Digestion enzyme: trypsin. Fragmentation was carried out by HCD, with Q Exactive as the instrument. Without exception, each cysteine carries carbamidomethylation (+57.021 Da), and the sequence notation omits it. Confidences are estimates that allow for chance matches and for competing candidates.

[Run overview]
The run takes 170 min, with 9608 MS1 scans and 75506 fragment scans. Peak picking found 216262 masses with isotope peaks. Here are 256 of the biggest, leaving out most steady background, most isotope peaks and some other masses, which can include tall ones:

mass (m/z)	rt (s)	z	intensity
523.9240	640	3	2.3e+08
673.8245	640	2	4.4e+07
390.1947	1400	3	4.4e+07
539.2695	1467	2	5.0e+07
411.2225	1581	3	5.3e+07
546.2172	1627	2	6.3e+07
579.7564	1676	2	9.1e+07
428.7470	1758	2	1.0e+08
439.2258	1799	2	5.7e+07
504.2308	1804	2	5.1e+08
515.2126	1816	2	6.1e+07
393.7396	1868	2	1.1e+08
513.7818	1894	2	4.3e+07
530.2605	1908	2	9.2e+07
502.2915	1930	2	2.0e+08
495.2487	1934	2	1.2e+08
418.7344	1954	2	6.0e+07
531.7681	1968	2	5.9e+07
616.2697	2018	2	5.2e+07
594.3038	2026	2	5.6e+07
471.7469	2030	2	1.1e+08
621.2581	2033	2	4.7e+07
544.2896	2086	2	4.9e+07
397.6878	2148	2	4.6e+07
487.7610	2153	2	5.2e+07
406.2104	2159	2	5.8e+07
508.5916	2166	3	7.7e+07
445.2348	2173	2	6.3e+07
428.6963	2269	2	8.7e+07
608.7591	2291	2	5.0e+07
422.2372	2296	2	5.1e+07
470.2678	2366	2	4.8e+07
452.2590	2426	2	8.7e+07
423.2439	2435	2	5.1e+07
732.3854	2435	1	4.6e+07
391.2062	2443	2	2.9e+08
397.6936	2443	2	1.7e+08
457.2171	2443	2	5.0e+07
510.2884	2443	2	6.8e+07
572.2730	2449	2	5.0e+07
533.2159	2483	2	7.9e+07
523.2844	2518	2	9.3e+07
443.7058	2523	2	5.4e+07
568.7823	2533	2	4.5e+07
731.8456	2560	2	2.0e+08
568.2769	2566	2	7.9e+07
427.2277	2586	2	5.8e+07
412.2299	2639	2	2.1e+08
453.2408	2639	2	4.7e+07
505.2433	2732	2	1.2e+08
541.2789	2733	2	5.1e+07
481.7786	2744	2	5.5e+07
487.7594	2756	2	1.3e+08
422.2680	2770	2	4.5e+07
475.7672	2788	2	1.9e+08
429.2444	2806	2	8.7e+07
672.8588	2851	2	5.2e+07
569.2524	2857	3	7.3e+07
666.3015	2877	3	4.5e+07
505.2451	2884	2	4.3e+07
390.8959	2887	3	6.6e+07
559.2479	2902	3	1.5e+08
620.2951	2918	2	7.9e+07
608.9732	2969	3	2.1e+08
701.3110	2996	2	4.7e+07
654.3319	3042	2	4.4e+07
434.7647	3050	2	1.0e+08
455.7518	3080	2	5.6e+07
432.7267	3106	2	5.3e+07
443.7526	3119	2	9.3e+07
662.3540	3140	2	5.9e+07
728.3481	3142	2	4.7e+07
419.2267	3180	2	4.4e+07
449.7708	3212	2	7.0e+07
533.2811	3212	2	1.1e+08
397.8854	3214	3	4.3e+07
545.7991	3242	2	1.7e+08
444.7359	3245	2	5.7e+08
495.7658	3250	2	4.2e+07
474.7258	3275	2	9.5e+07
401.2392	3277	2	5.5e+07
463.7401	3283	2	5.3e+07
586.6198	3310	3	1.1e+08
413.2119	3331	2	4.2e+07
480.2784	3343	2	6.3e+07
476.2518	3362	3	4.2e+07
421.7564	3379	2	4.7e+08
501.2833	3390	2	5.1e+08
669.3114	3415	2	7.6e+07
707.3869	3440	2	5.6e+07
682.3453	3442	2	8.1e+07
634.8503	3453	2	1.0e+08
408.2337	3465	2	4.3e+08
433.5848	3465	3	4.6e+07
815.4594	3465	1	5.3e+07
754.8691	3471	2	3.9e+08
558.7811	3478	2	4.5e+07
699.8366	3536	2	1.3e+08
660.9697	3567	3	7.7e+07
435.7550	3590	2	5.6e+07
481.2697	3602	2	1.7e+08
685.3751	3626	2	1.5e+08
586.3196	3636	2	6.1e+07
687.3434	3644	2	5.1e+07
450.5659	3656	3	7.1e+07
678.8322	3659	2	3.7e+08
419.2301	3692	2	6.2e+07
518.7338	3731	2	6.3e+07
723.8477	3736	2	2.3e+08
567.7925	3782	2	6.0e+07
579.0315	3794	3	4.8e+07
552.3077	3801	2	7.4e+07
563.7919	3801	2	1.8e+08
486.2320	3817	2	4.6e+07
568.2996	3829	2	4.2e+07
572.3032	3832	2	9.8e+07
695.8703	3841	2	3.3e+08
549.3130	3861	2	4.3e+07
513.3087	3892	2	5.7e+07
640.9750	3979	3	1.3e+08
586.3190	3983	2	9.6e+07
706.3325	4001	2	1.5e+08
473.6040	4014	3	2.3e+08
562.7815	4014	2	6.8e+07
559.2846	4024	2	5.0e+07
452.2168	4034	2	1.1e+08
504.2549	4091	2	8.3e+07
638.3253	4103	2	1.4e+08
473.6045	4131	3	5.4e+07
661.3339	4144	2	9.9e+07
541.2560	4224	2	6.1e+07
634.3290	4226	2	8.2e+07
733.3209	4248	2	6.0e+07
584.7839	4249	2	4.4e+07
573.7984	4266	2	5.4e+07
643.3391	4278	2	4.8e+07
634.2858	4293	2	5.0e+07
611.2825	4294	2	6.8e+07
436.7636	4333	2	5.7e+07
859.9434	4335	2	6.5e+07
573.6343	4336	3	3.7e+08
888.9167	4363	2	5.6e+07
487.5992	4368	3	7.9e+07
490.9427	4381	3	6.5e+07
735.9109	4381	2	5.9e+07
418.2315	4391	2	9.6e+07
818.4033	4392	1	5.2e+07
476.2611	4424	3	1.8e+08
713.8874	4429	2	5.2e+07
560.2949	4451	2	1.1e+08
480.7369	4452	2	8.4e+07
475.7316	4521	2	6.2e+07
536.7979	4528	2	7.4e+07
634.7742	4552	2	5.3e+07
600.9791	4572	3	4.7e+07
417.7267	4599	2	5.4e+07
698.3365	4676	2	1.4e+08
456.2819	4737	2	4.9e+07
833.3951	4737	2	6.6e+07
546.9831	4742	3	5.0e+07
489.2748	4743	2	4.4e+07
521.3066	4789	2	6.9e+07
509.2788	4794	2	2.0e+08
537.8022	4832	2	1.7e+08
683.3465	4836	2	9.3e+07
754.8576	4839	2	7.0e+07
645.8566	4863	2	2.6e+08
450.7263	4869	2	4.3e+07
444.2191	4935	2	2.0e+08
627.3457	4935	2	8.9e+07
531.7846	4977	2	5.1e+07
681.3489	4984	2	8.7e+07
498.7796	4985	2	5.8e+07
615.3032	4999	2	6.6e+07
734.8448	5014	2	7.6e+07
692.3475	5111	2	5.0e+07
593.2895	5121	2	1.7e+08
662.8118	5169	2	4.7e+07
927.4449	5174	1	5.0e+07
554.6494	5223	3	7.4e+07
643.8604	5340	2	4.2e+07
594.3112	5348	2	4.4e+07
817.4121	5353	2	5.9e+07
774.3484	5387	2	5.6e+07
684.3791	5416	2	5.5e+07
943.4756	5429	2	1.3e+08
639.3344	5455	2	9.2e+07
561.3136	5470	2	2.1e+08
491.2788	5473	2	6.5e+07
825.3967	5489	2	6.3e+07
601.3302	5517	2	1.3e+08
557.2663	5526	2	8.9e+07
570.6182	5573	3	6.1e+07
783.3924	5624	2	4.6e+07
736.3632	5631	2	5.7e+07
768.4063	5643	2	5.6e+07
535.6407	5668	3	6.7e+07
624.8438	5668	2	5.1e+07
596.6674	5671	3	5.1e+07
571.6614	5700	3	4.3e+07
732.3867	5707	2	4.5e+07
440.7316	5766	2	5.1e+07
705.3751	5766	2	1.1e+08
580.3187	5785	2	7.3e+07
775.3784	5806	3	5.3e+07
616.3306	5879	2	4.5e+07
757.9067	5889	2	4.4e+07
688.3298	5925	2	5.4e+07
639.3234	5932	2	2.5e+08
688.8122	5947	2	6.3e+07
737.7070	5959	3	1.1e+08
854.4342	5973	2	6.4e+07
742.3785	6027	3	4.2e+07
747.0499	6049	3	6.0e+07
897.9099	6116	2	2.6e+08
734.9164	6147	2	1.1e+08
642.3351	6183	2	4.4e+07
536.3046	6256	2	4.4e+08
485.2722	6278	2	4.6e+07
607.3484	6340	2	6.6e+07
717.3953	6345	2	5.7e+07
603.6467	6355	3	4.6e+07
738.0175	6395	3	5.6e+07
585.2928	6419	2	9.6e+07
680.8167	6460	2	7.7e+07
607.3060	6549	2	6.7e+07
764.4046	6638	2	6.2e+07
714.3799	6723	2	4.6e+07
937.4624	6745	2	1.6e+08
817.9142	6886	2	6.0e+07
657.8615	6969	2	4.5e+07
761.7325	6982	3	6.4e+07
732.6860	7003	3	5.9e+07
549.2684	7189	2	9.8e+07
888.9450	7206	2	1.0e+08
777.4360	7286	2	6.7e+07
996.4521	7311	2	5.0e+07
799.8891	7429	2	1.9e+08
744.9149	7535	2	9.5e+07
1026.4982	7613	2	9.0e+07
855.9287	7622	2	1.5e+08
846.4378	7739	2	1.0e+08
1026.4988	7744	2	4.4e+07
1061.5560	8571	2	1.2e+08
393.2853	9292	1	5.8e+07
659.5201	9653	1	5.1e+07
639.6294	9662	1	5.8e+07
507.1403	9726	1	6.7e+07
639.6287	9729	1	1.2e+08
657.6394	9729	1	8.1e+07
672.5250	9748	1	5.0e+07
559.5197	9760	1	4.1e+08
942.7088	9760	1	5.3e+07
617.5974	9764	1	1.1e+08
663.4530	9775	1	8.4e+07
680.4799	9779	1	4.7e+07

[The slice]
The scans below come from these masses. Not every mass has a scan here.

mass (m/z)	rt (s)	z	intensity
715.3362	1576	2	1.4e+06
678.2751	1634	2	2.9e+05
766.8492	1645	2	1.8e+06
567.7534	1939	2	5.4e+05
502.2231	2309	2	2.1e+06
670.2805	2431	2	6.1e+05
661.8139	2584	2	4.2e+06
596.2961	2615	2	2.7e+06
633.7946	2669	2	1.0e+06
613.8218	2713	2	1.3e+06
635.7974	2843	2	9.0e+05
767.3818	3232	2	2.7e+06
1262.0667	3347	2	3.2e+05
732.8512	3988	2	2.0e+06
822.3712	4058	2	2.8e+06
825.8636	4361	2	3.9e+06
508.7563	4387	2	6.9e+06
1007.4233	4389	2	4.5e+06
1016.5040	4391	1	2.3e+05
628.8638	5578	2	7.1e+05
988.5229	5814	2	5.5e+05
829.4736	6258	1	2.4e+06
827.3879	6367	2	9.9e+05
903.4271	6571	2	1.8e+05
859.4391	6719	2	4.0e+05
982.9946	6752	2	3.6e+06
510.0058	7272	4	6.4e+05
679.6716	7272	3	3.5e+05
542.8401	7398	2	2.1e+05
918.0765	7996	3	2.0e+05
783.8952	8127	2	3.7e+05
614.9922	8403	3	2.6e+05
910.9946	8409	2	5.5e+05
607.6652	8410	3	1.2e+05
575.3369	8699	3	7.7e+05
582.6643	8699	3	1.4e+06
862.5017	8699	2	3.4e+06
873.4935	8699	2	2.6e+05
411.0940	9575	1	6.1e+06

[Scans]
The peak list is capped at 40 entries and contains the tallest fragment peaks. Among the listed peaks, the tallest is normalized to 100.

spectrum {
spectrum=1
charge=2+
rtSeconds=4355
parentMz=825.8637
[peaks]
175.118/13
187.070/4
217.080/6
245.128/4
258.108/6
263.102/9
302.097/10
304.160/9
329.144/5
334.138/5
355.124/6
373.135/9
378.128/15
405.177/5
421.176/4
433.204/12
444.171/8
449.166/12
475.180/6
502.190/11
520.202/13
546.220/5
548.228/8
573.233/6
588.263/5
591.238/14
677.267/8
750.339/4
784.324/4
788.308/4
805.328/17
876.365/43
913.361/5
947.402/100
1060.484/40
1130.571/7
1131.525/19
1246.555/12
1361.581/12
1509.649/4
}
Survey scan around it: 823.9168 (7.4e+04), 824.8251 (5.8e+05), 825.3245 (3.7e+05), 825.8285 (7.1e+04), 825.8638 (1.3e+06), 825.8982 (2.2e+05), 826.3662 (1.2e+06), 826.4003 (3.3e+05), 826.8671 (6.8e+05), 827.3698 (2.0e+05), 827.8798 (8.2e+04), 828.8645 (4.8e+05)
Marked peaks: y8+ at 947.402, y7+ at 876.365, y9+ at 1060.484, y10+ at 1131.525, y6+ at 805.328, internal FDD at 378.128, b6+ at 591.238, y1+ at 175.118, b5+ at 520.202, y12+ at 1361.581, internal AFDD at 449.166, y3+ at 433.204, y11+ at 1246.555, b5-H2O+ at 502.190, internal DDA at 302.097, internal FD at 263.102, internal QED at 373.135, y2+ at 304.160, internal AQED at 444.171, y5+ at 677.267, y4+ at 548.228, internal QE at 258.108, internal QED-H2O at 355.124, b6-H2O+ at 573.233, b4+ at 405.177, internal AQE at 329.144, internal AFD at 334.138, internal DA at 187.070, y6-NH3+ at 788.308
Match: AAFDDAIAAQEDEER
Confidence in the match: near certain, 99%

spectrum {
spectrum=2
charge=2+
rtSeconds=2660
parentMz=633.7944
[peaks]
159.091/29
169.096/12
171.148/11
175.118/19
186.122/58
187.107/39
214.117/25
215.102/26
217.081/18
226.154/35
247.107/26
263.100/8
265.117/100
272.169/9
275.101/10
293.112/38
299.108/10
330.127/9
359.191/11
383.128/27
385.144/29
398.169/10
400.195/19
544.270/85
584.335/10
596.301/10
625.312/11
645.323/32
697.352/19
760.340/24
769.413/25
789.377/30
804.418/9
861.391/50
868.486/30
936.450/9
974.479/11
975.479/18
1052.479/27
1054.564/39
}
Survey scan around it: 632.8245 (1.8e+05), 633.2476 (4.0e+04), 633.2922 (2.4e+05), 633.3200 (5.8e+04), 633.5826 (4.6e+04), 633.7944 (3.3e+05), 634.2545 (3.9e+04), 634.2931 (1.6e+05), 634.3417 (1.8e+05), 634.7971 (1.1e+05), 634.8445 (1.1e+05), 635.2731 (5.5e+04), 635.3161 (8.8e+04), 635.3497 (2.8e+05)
Marked peaks: a2+ at 187.107, y6+ at 789.377, b2+ at 215.102, y1+ at 175.118, b3+ at 330.127, y7+ at 936.450
Match: DVDFTEQQQR via the M+1 peak
Confidence in the match: likely, 65%

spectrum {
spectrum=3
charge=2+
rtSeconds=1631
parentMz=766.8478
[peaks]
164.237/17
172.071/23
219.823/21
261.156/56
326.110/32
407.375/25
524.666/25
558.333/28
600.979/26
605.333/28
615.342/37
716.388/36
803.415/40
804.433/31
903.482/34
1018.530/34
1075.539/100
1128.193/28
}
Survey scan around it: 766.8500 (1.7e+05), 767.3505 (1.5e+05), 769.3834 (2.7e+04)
Marked peaks: y13+ at 1075.539, y3+ at 261.156, y9+ at 803.415, y7+ at 615.342, y8+ at 716.388, y12+ at 1018.530, b5-NH3+ at 326.110, y6+ at 558.333, b3+ at 172.071
Match: GGGNGDGGGTSTGPSLGGK
Confidence in the match: very likely, 90%

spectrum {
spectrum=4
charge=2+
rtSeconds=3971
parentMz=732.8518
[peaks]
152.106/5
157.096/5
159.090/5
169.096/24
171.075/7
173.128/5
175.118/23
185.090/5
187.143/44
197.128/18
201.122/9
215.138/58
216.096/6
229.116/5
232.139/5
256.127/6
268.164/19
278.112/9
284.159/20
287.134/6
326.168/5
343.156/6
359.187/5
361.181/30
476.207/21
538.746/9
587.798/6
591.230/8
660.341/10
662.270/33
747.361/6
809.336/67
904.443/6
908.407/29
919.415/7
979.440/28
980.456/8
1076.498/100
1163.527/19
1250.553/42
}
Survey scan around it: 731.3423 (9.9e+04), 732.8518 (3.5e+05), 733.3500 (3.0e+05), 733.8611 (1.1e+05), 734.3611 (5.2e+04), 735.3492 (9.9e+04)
Marked peaks: y10+ at 1076.498, y7+ at 809.336, b2+ at 215.138, a2+ at 187.143, y12+ at 1250.553, y6+ at 662.270, y3+ at 361.181, y8+ at 908.407, y9+ at 979.440, internal PA at 169.096, y1+ at 175.118, y4+ at 476.207, b3-H2O+ at 284.159, y11+ at 1163.527, internal PAV at 268.164, b2-H2O+ at 197.128, y10++ at 538.746, y5+ at 591.230, internal SPA at 256.127, internal SSPA at 343.156, y2+ at 232.139, internal SP-CO at 157.096, internal SP at 185.090
Match: ITSSPAVFADDEGR
Confidence in the match: near certain, 99%

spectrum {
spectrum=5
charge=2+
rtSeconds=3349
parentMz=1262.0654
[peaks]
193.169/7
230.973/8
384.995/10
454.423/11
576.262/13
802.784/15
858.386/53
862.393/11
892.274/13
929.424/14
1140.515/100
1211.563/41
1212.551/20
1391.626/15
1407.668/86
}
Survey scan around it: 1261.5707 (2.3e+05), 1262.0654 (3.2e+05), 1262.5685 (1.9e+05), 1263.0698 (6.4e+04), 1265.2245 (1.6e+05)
Marked peaks: y12+ at 1140.515, y15+ at 1407.668, y9+ at 858.386, y13+ at 1211.563, y10+ at 929.424, y6+ at 576.262
Match: GAAVADDEEEGAPVAPNAPNAAGDAKD via the M+1 peak
Confidence in the match: toss-up, 60%

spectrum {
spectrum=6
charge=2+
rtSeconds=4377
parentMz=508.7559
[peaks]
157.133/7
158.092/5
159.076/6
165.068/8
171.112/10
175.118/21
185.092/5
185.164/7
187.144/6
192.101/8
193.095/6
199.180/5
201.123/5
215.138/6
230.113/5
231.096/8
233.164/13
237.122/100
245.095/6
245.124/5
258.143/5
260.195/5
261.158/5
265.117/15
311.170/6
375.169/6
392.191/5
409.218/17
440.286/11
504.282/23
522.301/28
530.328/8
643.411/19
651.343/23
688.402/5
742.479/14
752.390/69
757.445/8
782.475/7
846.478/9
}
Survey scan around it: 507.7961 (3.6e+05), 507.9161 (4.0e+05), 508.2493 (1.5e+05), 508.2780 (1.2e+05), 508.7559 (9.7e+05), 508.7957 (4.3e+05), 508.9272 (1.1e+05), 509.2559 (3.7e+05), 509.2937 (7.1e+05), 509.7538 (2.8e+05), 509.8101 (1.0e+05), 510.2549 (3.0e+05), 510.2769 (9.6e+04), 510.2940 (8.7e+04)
Marked peaks: a2+ at 237.122, y6+ at 752.390, y4+ at 522.301, y5+ at 651.343, y1+ at 175.118, y3+ at 409.218, b2+ at 265.117, internal IF-CO at 233.164, internal TE at 231.096, y3-NH3+ at 392.191, y1-NH3+ at 158.092, y2-NH3+ at 245.124, internal IF at 261.158
Match: TYTEIFSR
Confidence in the match: near certain, 98%

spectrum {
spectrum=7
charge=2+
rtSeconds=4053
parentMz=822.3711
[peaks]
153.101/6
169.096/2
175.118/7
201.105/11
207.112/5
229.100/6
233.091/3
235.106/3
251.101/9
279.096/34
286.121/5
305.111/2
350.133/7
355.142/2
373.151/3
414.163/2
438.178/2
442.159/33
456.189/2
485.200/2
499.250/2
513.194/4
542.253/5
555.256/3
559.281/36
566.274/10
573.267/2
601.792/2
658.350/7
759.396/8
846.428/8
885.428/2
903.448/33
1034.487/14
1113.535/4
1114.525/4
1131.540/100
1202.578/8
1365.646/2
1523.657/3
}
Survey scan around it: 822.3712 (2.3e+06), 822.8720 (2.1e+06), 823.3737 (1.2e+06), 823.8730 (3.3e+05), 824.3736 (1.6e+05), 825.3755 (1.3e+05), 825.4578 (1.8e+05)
Marked peaks: y11+ at 1131.540, y5+ at 559.281, b2+ at 279.096, y9+ at 903.448, b3+ at 442.159, y10+ at 1034.487, internal PM-CO at 201.105, y11++ at 566.274, a2+ at 251.101, y12+ at 1202.578, y7+ at 759.396, y8+ at 846.428, internal DYA at 350.133, y1+ at 175.118, y6+ at 658.350, internal PM at 229.100, internal YA-CO at 207.112, internal PMG at 286.121, y5-NH3+ at 542.253, b4+ at 513.194, y11-H2O+ at 1113.535, y11-NH3+ at 1114.525, internal PMGS at 373.151, internal YA at 235.106, y13+ at 1365.646, a4+ at 485.200, internal AP at 169.096, internal PMGSTV at 573.267, a3+ at 414.163, y12++ at 601.792
Match: YDYAPMGSTVPASER
Confidence in the match: near certain, 99%

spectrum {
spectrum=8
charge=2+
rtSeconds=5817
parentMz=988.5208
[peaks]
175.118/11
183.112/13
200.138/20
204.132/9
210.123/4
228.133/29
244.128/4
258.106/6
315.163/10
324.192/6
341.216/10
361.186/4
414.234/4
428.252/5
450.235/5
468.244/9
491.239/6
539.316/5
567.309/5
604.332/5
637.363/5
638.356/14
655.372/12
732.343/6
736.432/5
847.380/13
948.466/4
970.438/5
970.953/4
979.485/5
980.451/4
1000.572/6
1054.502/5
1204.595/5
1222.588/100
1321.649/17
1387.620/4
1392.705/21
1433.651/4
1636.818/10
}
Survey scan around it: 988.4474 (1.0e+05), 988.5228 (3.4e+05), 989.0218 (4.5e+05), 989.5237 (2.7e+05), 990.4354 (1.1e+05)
Marked peaks: y12+ at 1222.588, b2+ at 228.133, y14+ at 1392.705, a2+ at 200.138, y13+ at 1321.649, b7-NH3+ at 638.356, b7+ at 655.372, b3+ at 341.216, internal SGVA at 315.163, b5-NH3+ at 468.244, y2+ at 204.132, y5+ at 491.239, b3-NH3+ at 324.192, y12-H2O+ at 1204.595, y10+ at 1054.502, b4+ at 428.252, b6-NH3+ at 567.309, b7-H2O+ at 637.363, y9-H2O+ at 979.485, b8-H2O+ at 736.432, y6+ at 604.332, internal SGV at 244.128, y9-NH3+ at 980.451, b2-H2O+ at 210.123
Match: QVLSGVAVPAGYTEIDATGK
Confidence in the match: near certain, 99%

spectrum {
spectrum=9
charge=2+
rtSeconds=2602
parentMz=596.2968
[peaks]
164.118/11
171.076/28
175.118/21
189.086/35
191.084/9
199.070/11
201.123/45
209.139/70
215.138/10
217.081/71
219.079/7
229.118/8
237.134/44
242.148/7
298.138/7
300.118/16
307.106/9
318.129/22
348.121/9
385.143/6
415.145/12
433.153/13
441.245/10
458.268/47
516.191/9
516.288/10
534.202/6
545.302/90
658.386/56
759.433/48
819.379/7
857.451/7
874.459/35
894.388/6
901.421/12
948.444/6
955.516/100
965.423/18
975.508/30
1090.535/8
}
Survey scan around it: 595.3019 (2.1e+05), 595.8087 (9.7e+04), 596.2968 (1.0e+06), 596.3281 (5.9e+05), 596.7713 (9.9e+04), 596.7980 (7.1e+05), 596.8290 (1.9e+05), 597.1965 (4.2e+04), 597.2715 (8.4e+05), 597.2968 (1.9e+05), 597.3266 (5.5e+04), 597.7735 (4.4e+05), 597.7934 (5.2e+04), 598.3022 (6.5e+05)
Marked peaks: y5+ at 545.302, b2+ at 217.081, y6+ at 658.386, y7+ at 759.433, y4+ at 458.268, internal LS at 201.123, y8+ at 874.459, a2+ at 189.086, y9+ at 975.508, b3+ at 318.129, y1+ at 175.118, b3-H2O+ at 300.118, b4+ at 433.153, b4-H2O+ at 415.145, b2-H2O+ at 199.070, internal TL at 215.138, y4-NH3+ at 441.245, b5-H2O+ at 516.191, y10+ at 1090.535, b5+ at 534.202
Match: TDTDTLSPSVR
Confidence in the match: near certain, 99%

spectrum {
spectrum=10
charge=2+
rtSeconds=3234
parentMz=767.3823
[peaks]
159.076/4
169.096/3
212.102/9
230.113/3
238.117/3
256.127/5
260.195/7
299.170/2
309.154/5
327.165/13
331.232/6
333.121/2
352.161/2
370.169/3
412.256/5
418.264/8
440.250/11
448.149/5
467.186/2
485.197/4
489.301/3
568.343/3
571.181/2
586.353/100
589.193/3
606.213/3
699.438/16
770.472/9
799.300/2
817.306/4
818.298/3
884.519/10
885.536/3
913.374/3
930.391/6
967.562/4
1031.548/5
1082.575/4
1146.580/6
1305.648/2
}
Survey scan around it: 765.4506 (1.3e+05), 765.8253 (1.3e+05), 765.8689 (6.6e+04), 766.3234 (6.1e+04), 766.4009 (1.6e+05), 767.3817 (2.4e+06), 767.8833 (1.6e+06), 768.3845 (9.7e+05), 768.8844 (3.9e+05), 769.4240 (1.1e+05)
Marked peaks: y6+ at 586.353, y7+ at 699.438, internal PASA at 327.165, internal PASAI at 440.250, y9+ at 884.519, y8+ at 770.472, b3-H2O+ at 212.102, y4+ at 418.264, y2+ at 260.195, y11+ at 1146.580, b10-H2O+ at 930.391, y3+ at 331.232, internal DM[+15.9949]NA at 448.149, y10+ at 1031.548, internal PAS at 256.127, y11-CH4SO+ at 1082.575, b9-H2O+ at 817.306, b6-H2O+ at 485.197, b2+ at 159.076, b5-H2O+ at 370.169, internal PAS-H2O at 238.117, internal PA at 169.096, b9-NH3+ at 818.298, b3+ at 230.113, y5+ at 489.301, y6-H2O+ at 568.343, internal M[+15.9949]NA at 333.121, internal NAI at 299.170
Match: GTAGTDM[+15.9949]NAIPASAIK
Confidence in the match: near certain, 99%

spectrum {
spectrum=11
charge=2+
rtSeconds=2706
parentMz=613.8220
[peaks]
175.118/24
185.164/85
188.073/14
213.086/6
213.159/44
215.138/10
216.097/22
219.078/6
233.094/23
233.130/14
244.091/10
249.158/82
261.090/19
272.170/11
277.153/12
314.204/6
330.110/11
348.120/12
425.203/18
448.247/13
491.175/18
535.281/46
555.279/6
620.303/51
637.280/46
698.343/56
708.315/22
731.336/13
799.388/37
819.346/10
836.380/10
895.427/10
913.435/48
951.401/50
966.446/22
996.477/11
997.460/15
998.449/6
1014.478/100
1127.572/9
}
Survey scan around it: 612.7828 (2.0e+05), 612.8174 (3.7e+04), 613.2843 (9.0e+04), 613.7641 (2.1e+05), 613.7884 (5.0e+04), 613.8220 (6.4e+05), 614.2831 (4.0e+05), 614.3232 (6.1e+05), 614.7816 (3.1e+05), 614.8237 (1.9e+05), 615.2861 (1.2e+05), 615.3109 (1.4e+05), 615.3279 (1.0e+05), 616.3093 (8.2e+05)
Marked peaks: y9+ at 1014.478, a2+ at 185.164, y6+ at 698.343, y8+ at 913.435, y5+ at 535.281, b2+ at 213.159, y7+ at 799.388, y1+ at 175.118, internal TN at 216.097, y9-NH3+ at 997.460, y4+ at 448.247, y9-H2O+ at 996.477, internal LT at 215.138, y8-H2O+ at 895.427, y10+ at 1127.572, b3+ at 314.204, y10-H2O++ at 555.279
Match: VLTNTYSSSVR
Confidence in the match: near certain, 99%

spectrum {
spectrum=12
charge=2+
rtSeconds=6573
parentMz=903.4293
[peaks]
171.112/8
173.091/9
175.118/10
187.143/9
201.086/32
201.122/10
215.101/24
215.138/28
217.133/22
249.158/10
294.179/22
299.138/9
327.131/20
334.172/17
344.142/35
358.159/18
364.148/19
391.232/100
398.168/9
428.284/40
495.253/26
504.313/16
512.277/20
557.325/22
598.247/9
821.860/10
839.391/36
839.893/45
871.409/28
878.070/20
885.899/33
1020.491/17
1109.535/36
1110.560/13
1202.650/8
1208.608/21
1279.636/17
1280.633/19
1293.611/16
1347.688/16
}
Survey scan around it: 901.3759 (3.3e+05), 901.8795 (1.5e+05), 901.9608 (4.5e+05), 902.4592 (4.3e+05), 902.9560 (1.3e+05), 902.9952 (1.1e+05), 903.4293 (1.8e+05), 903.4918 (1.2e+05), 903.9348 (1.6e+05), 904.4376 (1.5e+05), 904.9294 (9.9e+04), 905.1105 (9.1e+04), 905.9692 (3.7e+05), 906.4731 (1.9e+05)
Marked peaks: y10+ at 1109.535, b2+ at 201.086, y2+ at 294.179, y11+ at 1208.608, y12+ isotope at 1280.633, b3+ at 364.148, y12+ at 1279.636, a2+ at 173.091, b5+ at 598.247
Match: AEYYAVTDTEALNAFK
Confidence in the match: very likely, 90%

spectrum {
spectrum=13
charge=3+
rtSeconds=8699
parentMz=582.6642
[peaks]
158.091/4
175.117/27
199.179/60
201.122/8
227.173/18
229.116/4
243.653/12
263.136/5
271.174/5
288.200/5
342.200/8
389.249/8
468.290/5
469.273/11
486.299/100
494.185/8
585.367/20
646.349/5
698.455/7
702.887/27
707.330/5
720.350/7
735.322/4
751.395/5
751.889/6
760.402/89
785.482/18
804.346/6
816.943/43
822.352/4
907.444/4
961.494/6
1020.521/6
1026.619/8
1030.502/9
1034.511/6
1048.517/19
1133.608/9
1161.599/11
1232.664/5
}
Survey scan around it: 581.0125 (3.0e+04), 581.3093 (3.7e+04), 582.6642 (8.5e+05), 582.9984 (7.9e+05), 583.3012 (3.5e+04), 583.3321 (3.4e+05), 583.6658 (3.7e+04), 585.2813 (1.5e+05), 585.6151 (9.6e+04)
Marked peaks: y4+ at 486.299, y13++ at 760.402, a2+ at 199.179, y14++ at 816.943, y12++ at 702.887, y1+ at 175.117, y5+ at 585.367, b9+ at 1048.517, b2+ at 227.173, y7+ at 785.482, y4++ at 243.653, b10+ at 1161.599, y4-NH3+ at 469.273, b9-H2O+ at 1030.502, a10+ at 1133.608, internal SL at 201.122, y9+ at 1026.619, internal DLQD[+21.9819] at 494.185, b3+ at 342.200, y3+ at 389.249, b6+ at 720.350, y6+ at 698.455, a9+ at 1020.521, y13-NH3++ at 751.889, b8+ at 961.494, y11++ at 646.349, y2+ at 288.200, y4-H2O+ at 468.290, y2-NH3+ at 271.174, y13-H2O++ at 751.395, internal LD at 229.116, y1-NH3+ at 158.091
Match: ILDLQDLQSLVPTLR and a sodium ion in place of a proton (+21.982 Da), position not fixed by the fragments
Confidence in the match: very likely, 90%

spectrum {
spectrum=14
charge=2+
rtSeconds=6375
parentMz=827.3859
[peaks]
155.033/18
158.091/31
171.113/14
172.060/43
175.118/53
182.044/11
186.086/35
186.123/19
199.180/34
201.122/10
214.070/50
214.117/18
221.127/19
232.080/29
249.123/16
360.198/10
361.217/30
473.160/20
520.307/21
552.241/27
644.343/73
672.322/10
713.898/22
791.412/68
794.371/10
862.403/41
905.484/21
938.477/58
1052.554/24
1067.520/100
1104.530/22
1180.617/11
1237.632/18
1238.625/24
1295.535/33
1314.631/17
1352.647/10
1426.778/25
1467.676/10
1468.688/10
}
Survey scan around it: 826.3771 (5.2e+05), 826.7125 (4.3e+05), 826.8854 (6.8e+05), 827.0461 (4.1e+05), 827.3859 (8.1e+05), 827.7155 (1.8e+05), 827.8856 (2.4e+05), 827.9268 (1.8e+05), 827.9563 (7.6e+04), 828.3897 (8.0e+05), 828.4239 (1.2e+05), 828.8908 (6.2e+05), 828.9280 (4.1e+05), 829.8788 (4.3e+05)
Marked peaks: y10+ at 1067.520, y7+ at 644.343, y8+ at 791.412, y9+ at 938.477, y1+ at 175.118, b2+ at 186.086, a2+ at 158.091, y12+ isotope at 1238.625, b5+ at 473.160, internal VN-CO at 186.123, internal VN at 214.117, y12+ at 1237.632, internal GI at 171.113, y11+ at 1180.617, y13+ at 1352.647, y14+ isotope at 1468.688, y3+ at 360.198, y14+ at 1467.676
Match: NADDGIEFFGGAVNAR via the M+1 peak
Confidence in the match: near certain, 99%

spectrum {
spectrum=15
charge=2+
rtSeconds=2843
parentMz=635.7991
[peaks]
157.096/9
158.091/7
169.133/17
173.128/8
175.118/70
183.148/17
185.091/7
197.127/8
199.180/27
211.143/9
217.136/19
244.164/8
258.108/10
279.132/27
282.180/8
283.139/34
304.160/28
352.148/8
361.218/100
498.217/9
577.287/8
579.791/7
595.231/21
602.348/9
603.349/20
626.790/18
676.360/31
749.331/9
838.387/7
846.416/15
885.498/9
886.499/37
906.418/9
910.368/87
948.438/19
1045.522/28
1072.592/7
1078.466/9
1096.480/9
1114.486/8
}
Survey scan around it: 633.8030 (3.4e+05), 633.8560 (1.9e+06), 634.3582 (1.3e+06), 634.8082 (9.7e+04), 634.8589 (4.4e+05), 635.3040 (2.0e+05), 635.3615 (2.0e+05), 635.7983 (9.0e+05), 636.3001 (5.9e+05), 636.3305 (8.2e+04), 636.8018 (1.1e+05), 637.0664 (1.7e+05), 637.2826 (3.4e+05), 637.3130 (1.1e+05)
Marked peaks: no assignments
Match: unidentified

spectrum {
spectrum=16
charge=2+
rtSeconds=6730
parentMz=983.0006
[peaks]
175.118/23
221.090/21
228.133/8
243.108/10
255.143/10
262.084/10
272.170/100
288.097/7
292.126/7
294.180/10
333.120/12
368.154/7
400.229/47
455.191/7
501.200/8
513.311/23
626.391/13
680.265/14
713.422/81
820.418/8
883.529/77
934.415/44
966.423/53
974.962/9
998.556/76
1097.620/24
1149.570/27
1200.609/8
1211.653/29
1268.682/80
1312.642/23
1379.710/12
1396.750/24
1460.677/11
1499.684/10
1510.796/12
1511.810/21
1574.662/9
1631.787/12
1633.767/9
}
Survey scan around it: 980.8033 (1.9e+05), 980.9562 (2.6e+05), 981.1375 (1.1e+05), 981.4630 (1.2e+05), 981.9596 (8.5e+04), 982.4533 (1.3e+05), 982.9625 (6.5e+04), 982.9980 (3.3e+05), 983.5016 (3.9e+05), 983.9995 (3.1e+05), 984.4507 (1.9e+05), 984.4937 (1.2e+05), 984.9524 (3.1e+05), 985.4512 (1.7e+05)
Marked peaks: y2+ at 272.170, y6+ at 713.422, y12+ at 1268.682, y8+ at 883.529, y9+ at 998.556, y3+ at 400.229, y11+ at 1211.653, y13+ at 1396.750, y10+ at 1097.620, y1+ at 175.118, y4+ at 513.311, b2+ at 221.090, y14+ isotope at 1511.810, b6-NH3+ at 680.265, y5+ at 626.391, y14+ at 1510.796, y13-NH3+ at 1379.710, y2-NH3+ at 255.143, internal NQ at 243.108, b3+ at 368.154, b4+ at 455.191, internal GFS at 292.126
Match: YGFSNQGNVDGISLLQPR
Confidence in the match: very likely, 90%

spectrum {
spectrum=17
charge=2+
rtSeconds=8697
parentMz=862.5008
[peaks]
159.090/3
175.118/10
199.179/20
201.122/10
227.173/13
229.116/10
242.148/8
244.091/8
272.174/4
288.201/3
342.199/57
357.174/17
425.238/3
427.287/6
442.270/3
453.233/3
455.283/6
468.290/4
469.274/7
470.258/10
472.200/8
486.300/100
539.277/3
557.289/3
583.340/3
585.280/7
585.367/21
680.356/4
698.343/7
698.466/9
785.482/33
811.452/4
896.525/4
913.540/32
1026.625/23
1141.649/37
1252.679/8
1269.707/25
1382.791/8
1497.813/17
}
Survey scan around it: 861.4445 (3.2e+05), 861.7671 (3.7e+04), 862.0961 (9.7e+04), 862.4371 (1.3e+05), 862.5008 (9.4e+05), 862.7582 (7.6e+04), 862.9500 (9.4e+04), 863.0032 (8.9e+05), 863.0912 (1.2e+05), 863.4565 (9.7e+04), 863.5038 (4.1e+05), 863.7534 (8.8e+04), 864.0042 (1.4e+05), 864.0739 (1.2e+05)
Against scan 13, the neutral mass is about 21.98 Da lighter. Shared peaks include that scan's b2+, b3+, y1+, y2+, y4+, y5+, y7+ and y9+.
Marked peaks: y4+ at 486.300, b3+ at 342.199, y10+ at 1141.649, y7+ at 785.482, y8+ at 913.540, y11+ at 1269.707, y9+ at 1026.625, y5+ at 585.367, a2+ at 199.179, internal DLQ at 357.174, y13+ at 1497.813, b2+ at 227.173, y1+ at 175.118, internal LD at 229.116, internal SL at 201.122, internal LDLQ at 470.258, internal DLQD at 472.200, internal QD at 244.091, y11-NH3+ at 1252.679, y12+ at 1382.791, internal LQ at 242.148, y4-NH3+ at 469.274, a4+ at 427.287, b4+ at 455.283, b6-H2O+ at 680.356, y4-H2O+ at 468.290, b7+ at 811.452, b5+ at 583.340, y2+ at 288.201
Match: ILDLQDLQSLVPTLR
Confidence in the match: near certain, 99%

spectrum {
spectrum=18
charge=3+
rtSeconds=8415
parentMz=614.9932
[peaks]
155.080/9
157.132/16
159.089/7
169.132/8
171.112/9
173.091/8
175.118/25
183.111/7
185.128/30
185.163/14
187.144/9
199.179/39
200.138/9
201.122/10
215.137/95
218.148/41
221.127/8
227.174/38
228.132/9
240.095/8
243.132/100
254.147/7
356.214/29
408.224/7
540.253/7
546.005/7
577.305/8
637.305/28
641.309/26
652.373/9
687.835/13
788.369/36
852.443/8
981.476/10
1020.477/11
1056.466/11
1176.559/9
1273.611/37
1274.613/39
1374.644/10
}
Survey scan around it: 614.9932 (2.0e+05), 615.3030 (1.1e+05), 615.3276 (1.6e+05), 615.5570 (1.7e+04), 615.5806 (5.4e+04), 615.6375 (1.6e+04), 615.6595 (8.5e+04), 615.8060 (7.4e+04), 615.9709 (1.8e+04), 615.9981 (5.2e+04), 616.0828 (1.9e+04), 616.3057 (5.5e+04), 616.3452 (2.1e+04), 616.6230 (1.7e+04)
Marked peaks: b2+ at 243.132, a2+ at 215.137, y2+ at 218.148, internal LI-CO at 199.179, y13+ isotope at 1274.613, internal LI at 227.174, y13+ at 1273.611, b3+ at 356.214, y13++ at 637.305, y14++ at 687.835, y10+ at 1020.477, y14+ at 1374.644, y2-NH3+ at 201.122, internal GVA at 228.132, y12+ at 1176.559, internal VA at 171.112, internal PG at 155.080, y2-H2O+ at 200.138, internal PGV at 254.147
Match: IELITPGVAFGFVGSDAK and a sodium ion in place of a proton (+21.982 Da), position not fixed by the fragments
Confidence in the match: toss-up, 40%

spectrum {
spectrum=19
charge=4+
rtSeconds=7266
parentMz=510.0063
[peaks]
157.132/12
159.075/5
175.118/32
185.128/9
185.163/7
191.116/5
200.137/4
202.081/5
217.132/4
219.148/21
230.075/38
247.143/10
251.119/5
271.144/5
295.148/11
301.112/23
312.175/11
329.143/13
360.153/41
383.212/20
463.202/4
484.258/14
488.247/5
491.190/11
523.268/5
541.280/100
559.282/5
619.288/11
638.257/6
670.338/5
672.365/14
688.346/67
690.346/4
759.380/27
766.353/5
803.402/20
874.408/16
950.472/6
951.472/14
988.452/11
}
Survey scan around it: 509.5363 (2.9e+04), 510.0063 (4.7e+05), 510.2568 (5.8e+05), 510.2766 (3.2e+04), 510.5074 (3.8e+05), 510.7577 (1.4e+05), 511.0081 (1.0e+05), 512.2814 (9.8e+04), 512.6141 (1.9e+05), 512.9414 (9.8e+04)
Marked peaks: y5+ at 541.280, y6+ at 688.346, internal ND at 230.075, y1+ at 175.118, y7+ at 759.380, internal NDA at 301.112, y3+ at 383.212, y8+ at 874.408, y4+ at 484.258, internal VND at 329.143, y9+ at 988.452, y2-NH3+ at 295.148, y2+ at 312.175, b9+ at 950.472, y5++ at 271.144, y5-H2O+ at 523.268, y6-H2O+ at 670.338, internal GT at 159.075, y18++++ at 488.247, internal ND-CO at 202.081
Match: SLTSLGDIYVNDAFGTAHR
Confidence in the match: near certain, 99%

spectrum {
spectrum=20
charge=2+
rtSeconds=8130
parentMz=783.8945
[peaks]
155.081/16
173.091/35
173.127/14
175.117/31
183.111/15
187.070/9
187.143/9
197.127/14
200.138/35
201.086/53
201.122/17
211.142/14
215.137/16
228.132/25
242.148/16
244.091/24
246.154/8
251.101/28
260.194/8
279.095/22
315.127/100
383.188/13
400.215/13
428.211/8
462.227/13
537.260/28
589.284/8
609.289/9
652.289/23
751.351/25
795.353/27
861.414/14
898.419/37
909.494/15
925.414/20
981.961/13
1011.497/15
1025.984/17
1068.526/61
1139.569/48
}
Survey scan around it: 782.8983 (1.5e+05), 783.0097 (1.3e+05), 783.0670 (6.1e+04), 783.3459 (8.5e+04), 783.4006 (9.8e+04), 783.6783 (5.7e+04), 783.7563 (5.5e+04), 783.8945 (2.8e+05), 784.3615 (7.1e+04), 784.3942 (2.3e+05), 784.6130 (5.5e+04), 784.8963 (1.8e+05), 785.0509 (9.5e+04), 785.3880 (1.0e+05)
Marked peaks: b3+ at 315.127, y9+ at 1068.526, b2+ at 201.086, y10+ at 1139.569, y7+ at 898.419, internal NL-CO at 200.138, a2+ at 173.091, y4+ at 537.260, y6+ at 751.351, internal NL at 228.132, internal EN at 244.091, y5+ at 652.289, internal LAG at 242.148, y8+ at 1011.497, a4+ at 400.215, b4+ at 428.211
Match: AENLAGLFVDNFEK
Confidence in the match: near certain, 99%

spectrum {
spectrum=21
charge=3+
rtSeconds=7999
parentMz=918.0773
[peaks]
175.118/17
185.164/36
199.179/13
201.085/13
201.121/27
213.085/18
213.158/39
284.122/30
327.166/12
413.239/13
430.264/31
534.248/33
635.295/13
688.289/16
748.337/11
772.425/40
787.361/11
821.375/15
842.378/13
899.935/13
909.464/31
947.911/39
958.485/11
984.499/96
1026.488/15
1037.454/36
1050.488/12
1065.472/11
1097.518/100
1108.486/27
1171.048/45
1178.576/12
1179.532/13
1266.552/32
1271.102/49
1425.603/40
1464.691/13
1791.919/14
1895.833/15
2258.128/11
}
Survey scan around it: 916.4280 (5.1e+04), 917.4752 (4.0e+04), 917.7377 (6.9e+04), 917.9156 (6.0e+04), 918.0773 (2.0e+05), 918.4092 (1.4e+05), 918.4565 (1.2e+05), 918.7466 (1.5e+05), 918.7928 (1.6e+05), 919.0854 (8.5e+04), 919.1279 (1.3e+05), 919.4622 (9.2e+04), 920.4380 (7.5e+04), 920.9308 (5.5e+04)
Marked peaks: y12+ at 1425.603, y17++ at 947.911, b3+ at 284.122, y1+ at 175.118, b7+ at 688.289, y7+ at 842.378
Match: APDAFDAAVPMAGIYDFASSHENAER
Confidence in the match: toss-up, 60%

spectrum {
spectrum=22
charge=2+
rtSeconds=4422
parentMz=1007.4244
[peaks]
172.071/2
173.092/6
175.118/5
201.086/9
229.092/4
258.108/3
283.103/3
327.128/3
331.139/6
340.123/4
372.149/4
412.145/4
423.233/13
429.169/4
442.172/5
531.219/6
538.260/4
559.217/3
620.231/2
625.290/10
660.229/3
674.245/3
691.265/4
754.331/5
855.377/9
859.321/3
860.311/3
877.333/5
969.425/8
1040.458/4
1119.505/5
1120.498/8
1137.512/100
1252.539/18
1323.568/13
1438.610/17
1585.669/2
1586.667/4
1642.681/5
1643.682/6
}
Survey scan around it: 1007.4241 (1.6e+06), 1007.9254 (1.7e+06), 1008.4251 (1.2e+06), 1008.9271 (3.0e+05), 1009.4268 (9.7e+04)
Marked peaks: y10+ at 1137.512, y11+ at 1252.539, y13+ at 1438.610, y12+ at 1323.568, y3+ at 423.233, y5+ at 625.290, y7+ at 855.377, b2+ at 201.086, y8+ at 969.425, y10-NH3+ at 1120.498, a2+ at 173.092, y15+ isotope at 1643.682, y1+ at 175.118, b9+ at 877.333, y6+ at 754.331, y15+ at 1642.681, y10-H2O+ at 1119.505, b5-NH3+ at 412.145, y9+ at 1040.458, b7+ at 691.265, b5+ at 429.169, internal GNG at 229.092, b4+ at 372.149, y4+ at 538.260, b7-NH3+ at 674.245, b3+ at 258.108, b9-NH3+ at 860.311, b6-NH3+ at 559.217, b9-H2O+ at 859.321, internal GN at 172.071, y14+ at 1585.669
Match: AEGNGFDADPANTESDTFR
Confidence in the match: near certain, 99%

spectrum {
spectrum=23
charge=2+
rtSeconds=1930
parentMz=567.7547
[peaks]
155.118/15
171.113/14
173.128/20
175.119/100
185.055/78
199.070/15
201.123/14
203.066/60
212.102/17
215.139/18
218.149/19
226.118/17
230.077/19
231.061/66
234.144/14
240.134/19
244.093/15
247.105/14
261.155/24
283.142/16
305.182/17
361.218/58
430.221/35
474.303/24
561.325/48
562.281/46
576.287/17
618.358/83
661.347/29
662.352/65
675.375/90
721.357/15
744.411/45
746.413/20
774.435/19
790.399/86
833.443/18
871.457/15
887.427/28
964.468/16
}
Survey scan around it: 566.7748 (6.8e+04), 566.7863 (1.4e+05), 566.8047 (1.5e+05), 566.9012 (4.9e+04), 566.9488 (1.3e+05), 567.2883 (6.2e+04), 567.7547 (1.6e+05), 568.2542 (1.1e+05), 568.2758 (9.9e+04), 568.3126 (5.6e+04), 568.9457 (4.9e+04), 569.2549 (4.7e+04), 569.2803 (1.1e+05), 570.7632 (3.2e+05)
Marked peaks: y1+ at 175.119, y7+ at 675.375, y8+ at 790.399, y6+ at 618.358, b2+ at 231.061, a2+ at 203.066, y3+ at 361.218, y5+ at 561.325, y9-NH3+ at 887.427, y4+ at 474.303, internal SL-CO at 173.128, internal DN at 230.077, internal SL at 201.123
Match: DDNDGGSLSVR
Confidence in the match: near certain, 99%

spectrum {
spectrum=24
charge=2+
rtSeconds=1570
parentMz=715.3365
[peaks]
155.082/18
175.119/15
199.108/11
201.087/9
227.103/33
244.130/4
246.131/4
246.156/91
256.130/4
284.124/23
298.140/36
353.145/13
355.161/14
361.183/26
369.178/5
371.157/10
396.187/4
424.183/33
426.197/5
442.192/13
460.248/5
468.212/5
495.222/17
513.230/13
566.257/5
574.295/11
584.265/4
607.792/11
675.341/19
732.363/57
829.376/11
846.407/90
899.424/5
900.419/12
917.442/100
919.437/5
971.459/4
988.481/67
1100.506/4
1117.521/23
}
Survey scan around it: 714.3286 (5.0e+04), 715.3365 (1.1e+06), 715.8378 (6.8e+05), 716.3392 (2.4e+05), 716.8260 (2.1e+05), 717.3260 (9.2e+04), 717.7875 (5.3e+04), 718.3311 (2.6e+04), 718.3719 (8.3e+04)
Marked peaks: y9+ at 917.442, y2+ at 246.156, y8+ at 846.407, y10+ at 988.481, y7+ at 732.363, internal PEA at 298.140, internal PE at 227.103, b5-H2O+ at 424.183, y3+ at 361.183, internal GPE at 284.124, y11+ at 1117.521, y6+ at 675.341, internal GP at 155.082, b6-H2O+ at 495.222, y1+ at 175.119, internal GPEA at 355.161, b6+ at 513.230, b5+ at 442.192, y9-NH3+ at 900.419, y8-NH3+ at 829.376, internal PE-CO at 199.108, y12++ at 607.792, y5+ at 574.295, internal SGPE at 371.157, internal EA at 201.087, y4+ at 460.248, y9-H2O+ at 899.424, b7-H2O+ at 566.257, internal PEAA at 369.178, y10-NH3+ at 971.459, b7+ at 584.265
Match: ASGPEAANGTNVDAR
Confidence in the match: near certain, 99%

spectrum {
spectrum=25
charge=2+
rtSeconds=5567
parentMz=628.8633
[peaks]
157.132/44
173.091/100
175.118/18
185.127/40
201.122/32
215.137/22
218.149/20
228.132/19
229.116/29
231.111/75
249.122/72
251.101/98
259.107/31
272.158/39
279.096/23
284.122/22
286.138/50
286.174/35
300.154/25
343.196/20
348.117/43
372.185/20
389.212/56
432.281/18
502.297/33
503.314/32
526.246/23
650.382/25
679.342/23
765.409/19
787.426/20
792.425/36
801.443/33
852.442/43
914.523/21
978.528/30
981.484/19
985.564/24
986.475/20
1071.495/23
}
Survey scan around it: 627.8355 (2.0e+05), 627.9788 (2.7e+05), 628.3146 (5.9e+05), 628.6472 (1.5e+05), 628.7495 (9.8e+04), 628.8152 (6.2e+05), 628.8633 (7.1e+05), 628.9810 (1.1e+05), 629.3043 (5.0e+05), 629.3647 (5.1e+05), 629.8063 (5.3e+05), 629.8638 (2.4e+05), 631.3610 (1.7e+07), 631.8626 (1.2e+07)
Marked peaks: b2+ at 173.091, y3+ at 389.212, b3+ at 272.158, y4+ at 502.297, y7+ at 801.443, internal AID at 300.154, y9+ at 985.564, y8+ at 914.523, b4+ at 343.196, y3-NH3+ at 372.185
Match: TAVAIDAIINQK
Confidence in the match: very likely, 90%

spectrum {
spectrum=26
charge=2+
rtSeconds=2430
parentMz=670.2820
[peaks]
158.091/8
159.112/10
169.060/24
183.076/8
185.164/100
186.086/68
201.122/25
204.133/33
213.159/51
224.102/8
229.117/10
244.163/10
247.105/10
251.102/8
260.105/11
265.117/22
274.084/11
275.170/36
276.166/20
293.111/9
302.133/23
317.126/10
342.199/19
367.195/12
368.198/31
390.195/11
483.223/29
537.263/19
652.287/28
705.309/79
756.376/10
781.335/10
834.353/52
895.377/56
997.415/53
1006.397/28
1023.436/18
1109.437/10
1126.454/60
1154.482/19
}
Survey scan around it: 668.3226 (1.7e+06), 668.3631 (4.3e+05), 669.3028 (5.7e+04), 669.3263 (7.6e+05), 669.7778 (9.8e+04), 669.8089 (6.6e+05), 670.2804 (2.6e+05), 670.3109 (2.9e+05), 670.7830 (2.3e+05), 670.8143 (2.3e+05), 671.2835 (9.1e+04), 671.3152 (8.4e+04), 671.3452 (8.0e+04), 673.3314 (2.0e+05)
Marked peaks: b2+ at 186.086, y8+ at 895.377, y3+ at 275.170, y9-NH3+ at 1006.397, y6+ at 652.287, y2-NH3+ at 201.122, b2-NH3+ at 169.060, y10+ at 1154.482, y5+ at 537.263, y9+ at 1023.436, y4+ at 390.195, y7+ at 781.335, b3+ at 317.126, a2+ at 158.091
Match: ANMQNEDFDGAK
Confidence in the match: near certain, 99%

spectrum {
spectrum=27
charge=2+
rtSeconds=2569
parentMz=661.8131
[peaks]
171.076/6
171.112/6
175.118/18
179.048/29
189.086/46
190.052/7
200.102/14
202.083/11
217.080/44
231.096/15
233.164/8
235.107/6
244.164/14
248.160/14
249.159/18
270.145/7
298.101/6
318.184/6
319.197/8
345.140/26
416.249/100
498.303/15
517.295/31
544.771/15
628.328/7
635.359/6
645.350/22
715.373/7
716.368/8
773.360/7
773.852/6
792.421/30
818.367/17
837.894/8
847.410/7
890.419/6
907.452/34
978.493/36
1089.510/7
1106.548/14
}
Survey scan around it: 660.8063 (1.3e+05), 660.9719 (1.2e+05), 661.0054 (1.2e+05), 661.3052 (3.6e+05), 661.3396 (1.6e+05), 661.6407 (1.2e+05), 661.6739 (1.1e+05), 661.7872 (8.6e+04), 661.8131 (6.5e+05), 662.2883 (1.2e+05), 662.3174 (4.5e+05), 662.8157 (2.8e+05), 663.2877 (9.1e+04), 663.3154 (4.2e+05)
Marked peaks: y4+ at 416.249, a2+ at 189.086, b2+ at 217.080, y9+ at 978.493, y8+ at 907.452, y5+ at 517.295, y7+ at 792.421, b3+ at 345.140, y6+ at 645.350, y10-H2O++ at 544.771, internal QA at 200.102, y2+ at 248.160, y10+ at 1106.548, y3+ at 319.197, y6-NH3+ at 628.328, y10-NH3+ at 1089.510, internal TPA at 270.145, y8-NH3+ at 890.419
Match: SEQADFQTPATK
Confidence in the match: near certain, 99%

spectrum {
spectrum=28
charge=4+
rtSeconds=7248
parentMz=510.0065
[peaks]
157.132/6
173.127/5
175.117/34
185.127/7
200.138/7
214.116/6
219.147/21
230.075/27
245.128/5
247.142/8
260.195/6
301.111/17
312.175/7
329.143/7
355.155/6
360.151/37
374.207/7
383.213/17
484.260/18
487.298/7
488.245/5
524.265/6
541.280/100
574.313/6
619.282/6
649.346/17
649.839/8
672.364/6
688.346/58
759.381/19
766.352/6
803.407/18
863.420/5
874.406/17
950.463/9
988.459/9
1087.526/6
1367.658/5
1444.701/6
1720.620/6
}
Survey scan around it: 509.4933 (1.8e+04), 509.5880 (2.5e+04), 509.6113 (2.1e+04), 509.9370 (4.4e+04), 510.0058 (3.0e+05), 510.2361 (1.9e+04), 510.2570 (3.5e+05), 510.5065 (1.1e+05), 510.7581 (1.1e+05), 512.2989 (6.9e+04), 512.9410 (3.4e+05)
The same precursor as scan 19 and at about the same time. Recurring here: scan 19's y3+, y4+, y5+, y6+, y7+, y8+, y9+ and y18++++.
Marked peaks: y5+ at 541.280, y6+ at 688.346, y1+ at 175.117, internal ND at 230.075, y7+ at 759.381, y4+ at 484.260, y8+ at 874.406, internal NDA at 301.111, y3+ at 383.213, b9+ at 950.463, y9+ at 988.459, internal VND at 329.143, y2+ at 312.175, y10+ at 1087.526, internal VN at 214.116, a2+ at 173.127, y18++++ at 488.245
Match: SLTSLGDIYVNDAFGTAHR
Confidence in the match: near certain, 99%

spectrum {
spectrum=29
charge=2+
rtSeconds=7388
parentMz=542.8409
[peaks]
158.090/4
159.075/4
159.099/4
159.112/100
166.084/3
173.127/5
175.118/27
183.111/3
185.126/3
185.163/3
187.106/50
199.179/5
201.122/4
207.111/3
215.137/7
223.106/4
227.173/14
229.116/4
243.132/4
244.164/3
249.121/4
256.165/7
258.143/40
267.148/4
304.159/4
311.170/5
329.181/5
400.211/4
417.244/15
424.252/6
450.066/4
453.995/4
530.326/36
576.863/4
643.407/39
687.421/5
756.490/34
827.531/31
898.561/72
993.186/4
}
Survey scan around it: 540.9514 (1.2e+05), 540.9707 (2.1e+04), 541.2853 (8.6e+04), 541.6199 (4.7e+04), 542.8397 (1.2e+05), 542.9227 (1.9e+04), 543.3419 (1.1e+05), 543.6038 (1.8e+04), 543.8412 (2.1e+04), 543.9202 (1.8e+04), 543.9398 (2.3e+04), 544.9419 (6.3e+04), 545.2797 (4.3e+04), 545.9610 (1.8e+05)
Marked peaks: a2+ at 159.112, y8+ at 898.561, b2+ at 187.106, b3+ at 258.143, y5+ at 643.407, y4+ at 530.326, y6+ at 756.490, y7+ at 827.531, y1+ at 175.118, y3+ at 417.244, internal LL at 227.173, internal AAL at 256.165, internal LE-CO at 215.137, b5-H2O+ at 424.252, internal LL-CO at 199.179, b4-H2O+ at 311.170, b4+ at 329.181, y2+ at 304.159, y1-NH3+ at 158.090, internal LE at 243.132, y3-NH3+ at 400.211, internal AL at 185.126
Match: SVAALLLLER
Confidence in the match: near certain, 99%

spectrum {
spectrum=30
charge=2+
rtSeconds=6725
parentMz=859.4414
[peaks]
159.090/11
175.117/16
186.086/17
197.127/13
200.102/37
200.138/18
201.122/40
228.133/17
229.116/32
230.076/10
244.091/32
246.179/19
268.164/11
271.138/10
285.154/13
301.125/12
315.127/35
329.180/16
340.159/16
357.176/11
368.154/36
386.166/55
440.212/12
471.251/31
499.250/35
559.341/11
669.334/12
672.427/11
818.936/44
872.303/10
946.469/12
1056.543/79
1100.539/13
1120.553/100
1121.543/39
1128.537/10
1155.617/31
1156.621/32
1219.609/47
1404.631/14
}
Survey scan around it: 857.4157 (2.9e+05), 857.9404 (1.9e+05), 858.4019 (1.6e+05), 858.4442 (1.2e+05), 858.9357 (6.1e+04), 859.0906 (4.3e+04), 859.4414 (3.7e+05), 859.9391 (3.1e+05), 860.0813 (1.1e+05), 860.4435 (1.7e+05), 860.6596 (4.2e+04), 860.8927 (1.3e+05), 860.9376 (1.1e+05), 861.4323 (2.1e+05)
Marked peaks: y10+ at 1120.553, y10-CH4SO+ at 1056.543, b5+ at 386.166, y11+ at 1219.609, b3+ at 200.102, b5-H2O+ at 368.154, internal AGAD at 315.127, b6+ at 499.250, y11-CH4SO+ isotope at 1156.621, internal GAD at 244.091, a6+ at 471.251, y11-CH4SO+ at 1155.617, y2+ at 246.179, internal GADI at 357.176, y6+ at 672.427, y5+ at 559.341, b4+ at 271.138
Match: AAGADIVGM[+15.9949]EDLAELVK
Confidence in the match: near certain, 99%

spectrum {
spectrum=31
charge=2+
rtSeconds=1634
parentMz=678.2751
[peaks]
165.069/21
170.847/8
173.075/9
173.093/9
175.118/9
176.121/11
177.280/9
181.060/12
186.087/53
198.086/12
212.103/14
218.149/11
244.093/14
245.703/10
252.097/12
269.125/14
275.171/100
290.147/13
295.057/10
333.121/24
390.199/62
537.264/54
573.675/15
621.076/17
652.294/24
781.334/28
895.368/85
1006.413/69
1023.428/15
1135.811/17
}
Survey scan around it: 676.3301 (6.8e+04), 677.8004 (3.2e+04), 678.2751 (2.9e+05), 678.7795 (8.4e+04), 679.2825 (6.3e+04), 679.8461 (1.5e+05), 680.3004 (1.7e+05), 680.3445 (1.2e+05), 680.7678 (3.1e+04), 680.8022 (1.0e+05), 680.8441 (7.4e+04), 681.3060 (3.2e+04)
Against scan 26, this peptide measures about 15.99 Da heavier. The peaks in common include that scan's b2+, y3+, y4+, y5+, y6+, y7+, y8+ and y9+. Shifted by that mass: that scan's b3+ to 333.121.
Marked peaks: y3+ at 275.171, y8+ at 895.368, y9-NH3+ at 1006.413, y4+ at 390.199, y5+ at 537.264, b2+ at 186.087, y7+ at 781.334, b3+ at 333.121, y6+ at 652.294, y9+ at 1023.428, internal NE at 244.093, b3-CH4SO+ at 269.125, y2+ at 218.149
Match: ANM[+15.9949]QNEDFDGAK
Confidence in the match: very likely, 90%

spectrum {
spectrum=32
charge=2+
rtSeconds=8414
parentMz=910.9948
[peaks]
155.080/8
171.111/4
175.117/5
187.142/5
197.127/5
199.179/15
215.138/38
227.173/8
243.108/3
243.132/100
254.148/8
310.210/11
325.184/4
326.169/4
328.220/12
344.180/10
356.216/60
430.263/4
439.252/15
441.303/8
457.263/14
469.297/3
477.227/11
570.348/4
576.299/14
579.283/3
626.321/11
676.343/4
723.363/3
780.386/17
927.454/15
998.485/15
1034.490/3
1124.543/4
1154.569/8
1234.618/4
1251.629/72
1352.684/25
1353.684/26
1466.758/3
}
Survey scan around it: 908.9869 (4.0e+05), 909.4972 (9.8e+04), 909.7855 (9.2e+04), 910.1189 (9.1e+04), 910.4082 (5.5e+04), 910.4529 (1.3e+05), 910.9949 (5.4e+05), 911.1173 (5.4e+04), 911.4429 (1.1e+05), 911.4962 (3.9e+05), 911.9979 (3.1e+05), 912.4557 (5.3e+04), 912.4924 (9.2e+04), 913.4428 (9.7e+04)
Marked peaks: b2+ at 243.132, y13+ at 1251.629, b3+ at 356.216, a2+ at 215.138, y14+ isotope at 1353.684, y14+ at 1352.684, y8+ at 780.386, y9+ at 927.454, y10+ at 998.485, internal LI-CO at 199.179, internal ELIT at 457.263, y6+ at 576.299, a3+ at 328.220, y5+ at 477.227, y13++ at 626.321, internal LI at 227.173, y12+ at 1154.569, a4+ at 441.303, internal PGV at 254.148, internal PG at 155.080, y13-NH3+ at 1234.618, internal PGVA at 325.184, internal VA at 171.111, b5+ at 570.348, y7+ at 723.363, b4+ at 469.297
Match: IELITPGVAFGFVGSDAK
Confidence in the match: near certain, 99%

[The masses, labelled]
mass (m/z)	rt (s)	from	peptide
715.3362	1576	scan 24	ASGPEAANGTNVDAR
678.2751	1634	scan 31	ANM[+15.9949]QNEDFDGAK
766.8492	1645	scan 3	GGGNGDGGGTSTGPSLGGK
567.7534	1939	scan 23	DDNDGGSLSVR
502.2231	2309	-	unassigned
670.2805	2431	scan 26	ANMQNEDFDGAK
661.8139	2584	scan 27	SEQADFQTPATK
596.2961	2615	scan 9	TDTDTLSPSVR
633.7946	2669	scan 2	DVDFTEQQQR via the M+1 peak (uncertain)
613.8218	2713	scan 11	VLTNTYSSSVR
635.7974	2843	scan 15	unassigned
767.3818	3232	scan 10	GTAGTDM[+15.9949]NAIPASAIK
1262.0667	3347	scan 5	GAAVADDEEEGAPVAPNAPNAAGDAKD via the M+1 peak (uncertain)
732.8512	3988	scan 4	ITSSPAVFADDEGR
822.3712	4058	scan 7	YDYAPMGSTVPASER
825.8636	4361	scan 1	AAFDDAIAAQEDEER
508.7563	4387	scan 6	TYTEIFSR
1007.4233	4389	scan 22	AEGNGFDADPANTESDTFR
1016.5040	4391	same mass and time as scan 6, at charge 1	TYTEIFSR
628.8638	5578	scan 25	TAVAIDAIINQK
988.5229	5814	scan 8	QVLSGVAVPAGYTEIDATGK
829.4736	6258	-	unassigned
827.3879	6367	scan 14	NADDGIEFFGGAVNAR via the M+1 peak
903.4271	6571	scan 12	AEYYAVTDTEALNAFK
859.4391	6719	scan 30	AAGADIVGM[+15.9949]EDLAELVK
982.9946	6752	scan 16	YGFSNQGNVDGISLLQPR
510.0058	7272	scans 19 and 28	SLTSLGDIYVNDAFGTAHR
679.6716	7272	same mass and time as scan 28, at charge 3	SLTSLGDIYVNDAFGTAHR
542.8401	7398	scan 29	SVAALLLLER
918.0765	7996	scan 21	APDAFDAAVPMAGIYDFASSHENAER (uncertain)
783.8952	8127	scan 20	AENLAGLFVDNFEK
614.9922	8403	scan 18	IELITPGVAFGFVGSDAK plus a sodium ion in place of a proton (+21.982 Da), site not determined (only a guess)
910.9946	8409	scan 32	IELITPGVAFGFVGSDAK
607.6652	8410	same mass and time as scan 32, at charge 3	IELITPGVAFGFVGSDAK
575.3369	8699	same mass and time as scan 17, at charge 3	ILDLQDLQSLVPTLR
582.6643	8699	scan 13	ILDLQDLQSLVPTLR plus a sodium ion in place of a proton (+21.982 Da), site not determined
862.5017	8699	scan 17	ILDLQDLQSLVPTLR
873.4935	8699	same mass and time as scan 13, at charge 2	ILDLQDLQSLVPTLR + a sodium ion in place of a proton (+21.982 Da) (site open)
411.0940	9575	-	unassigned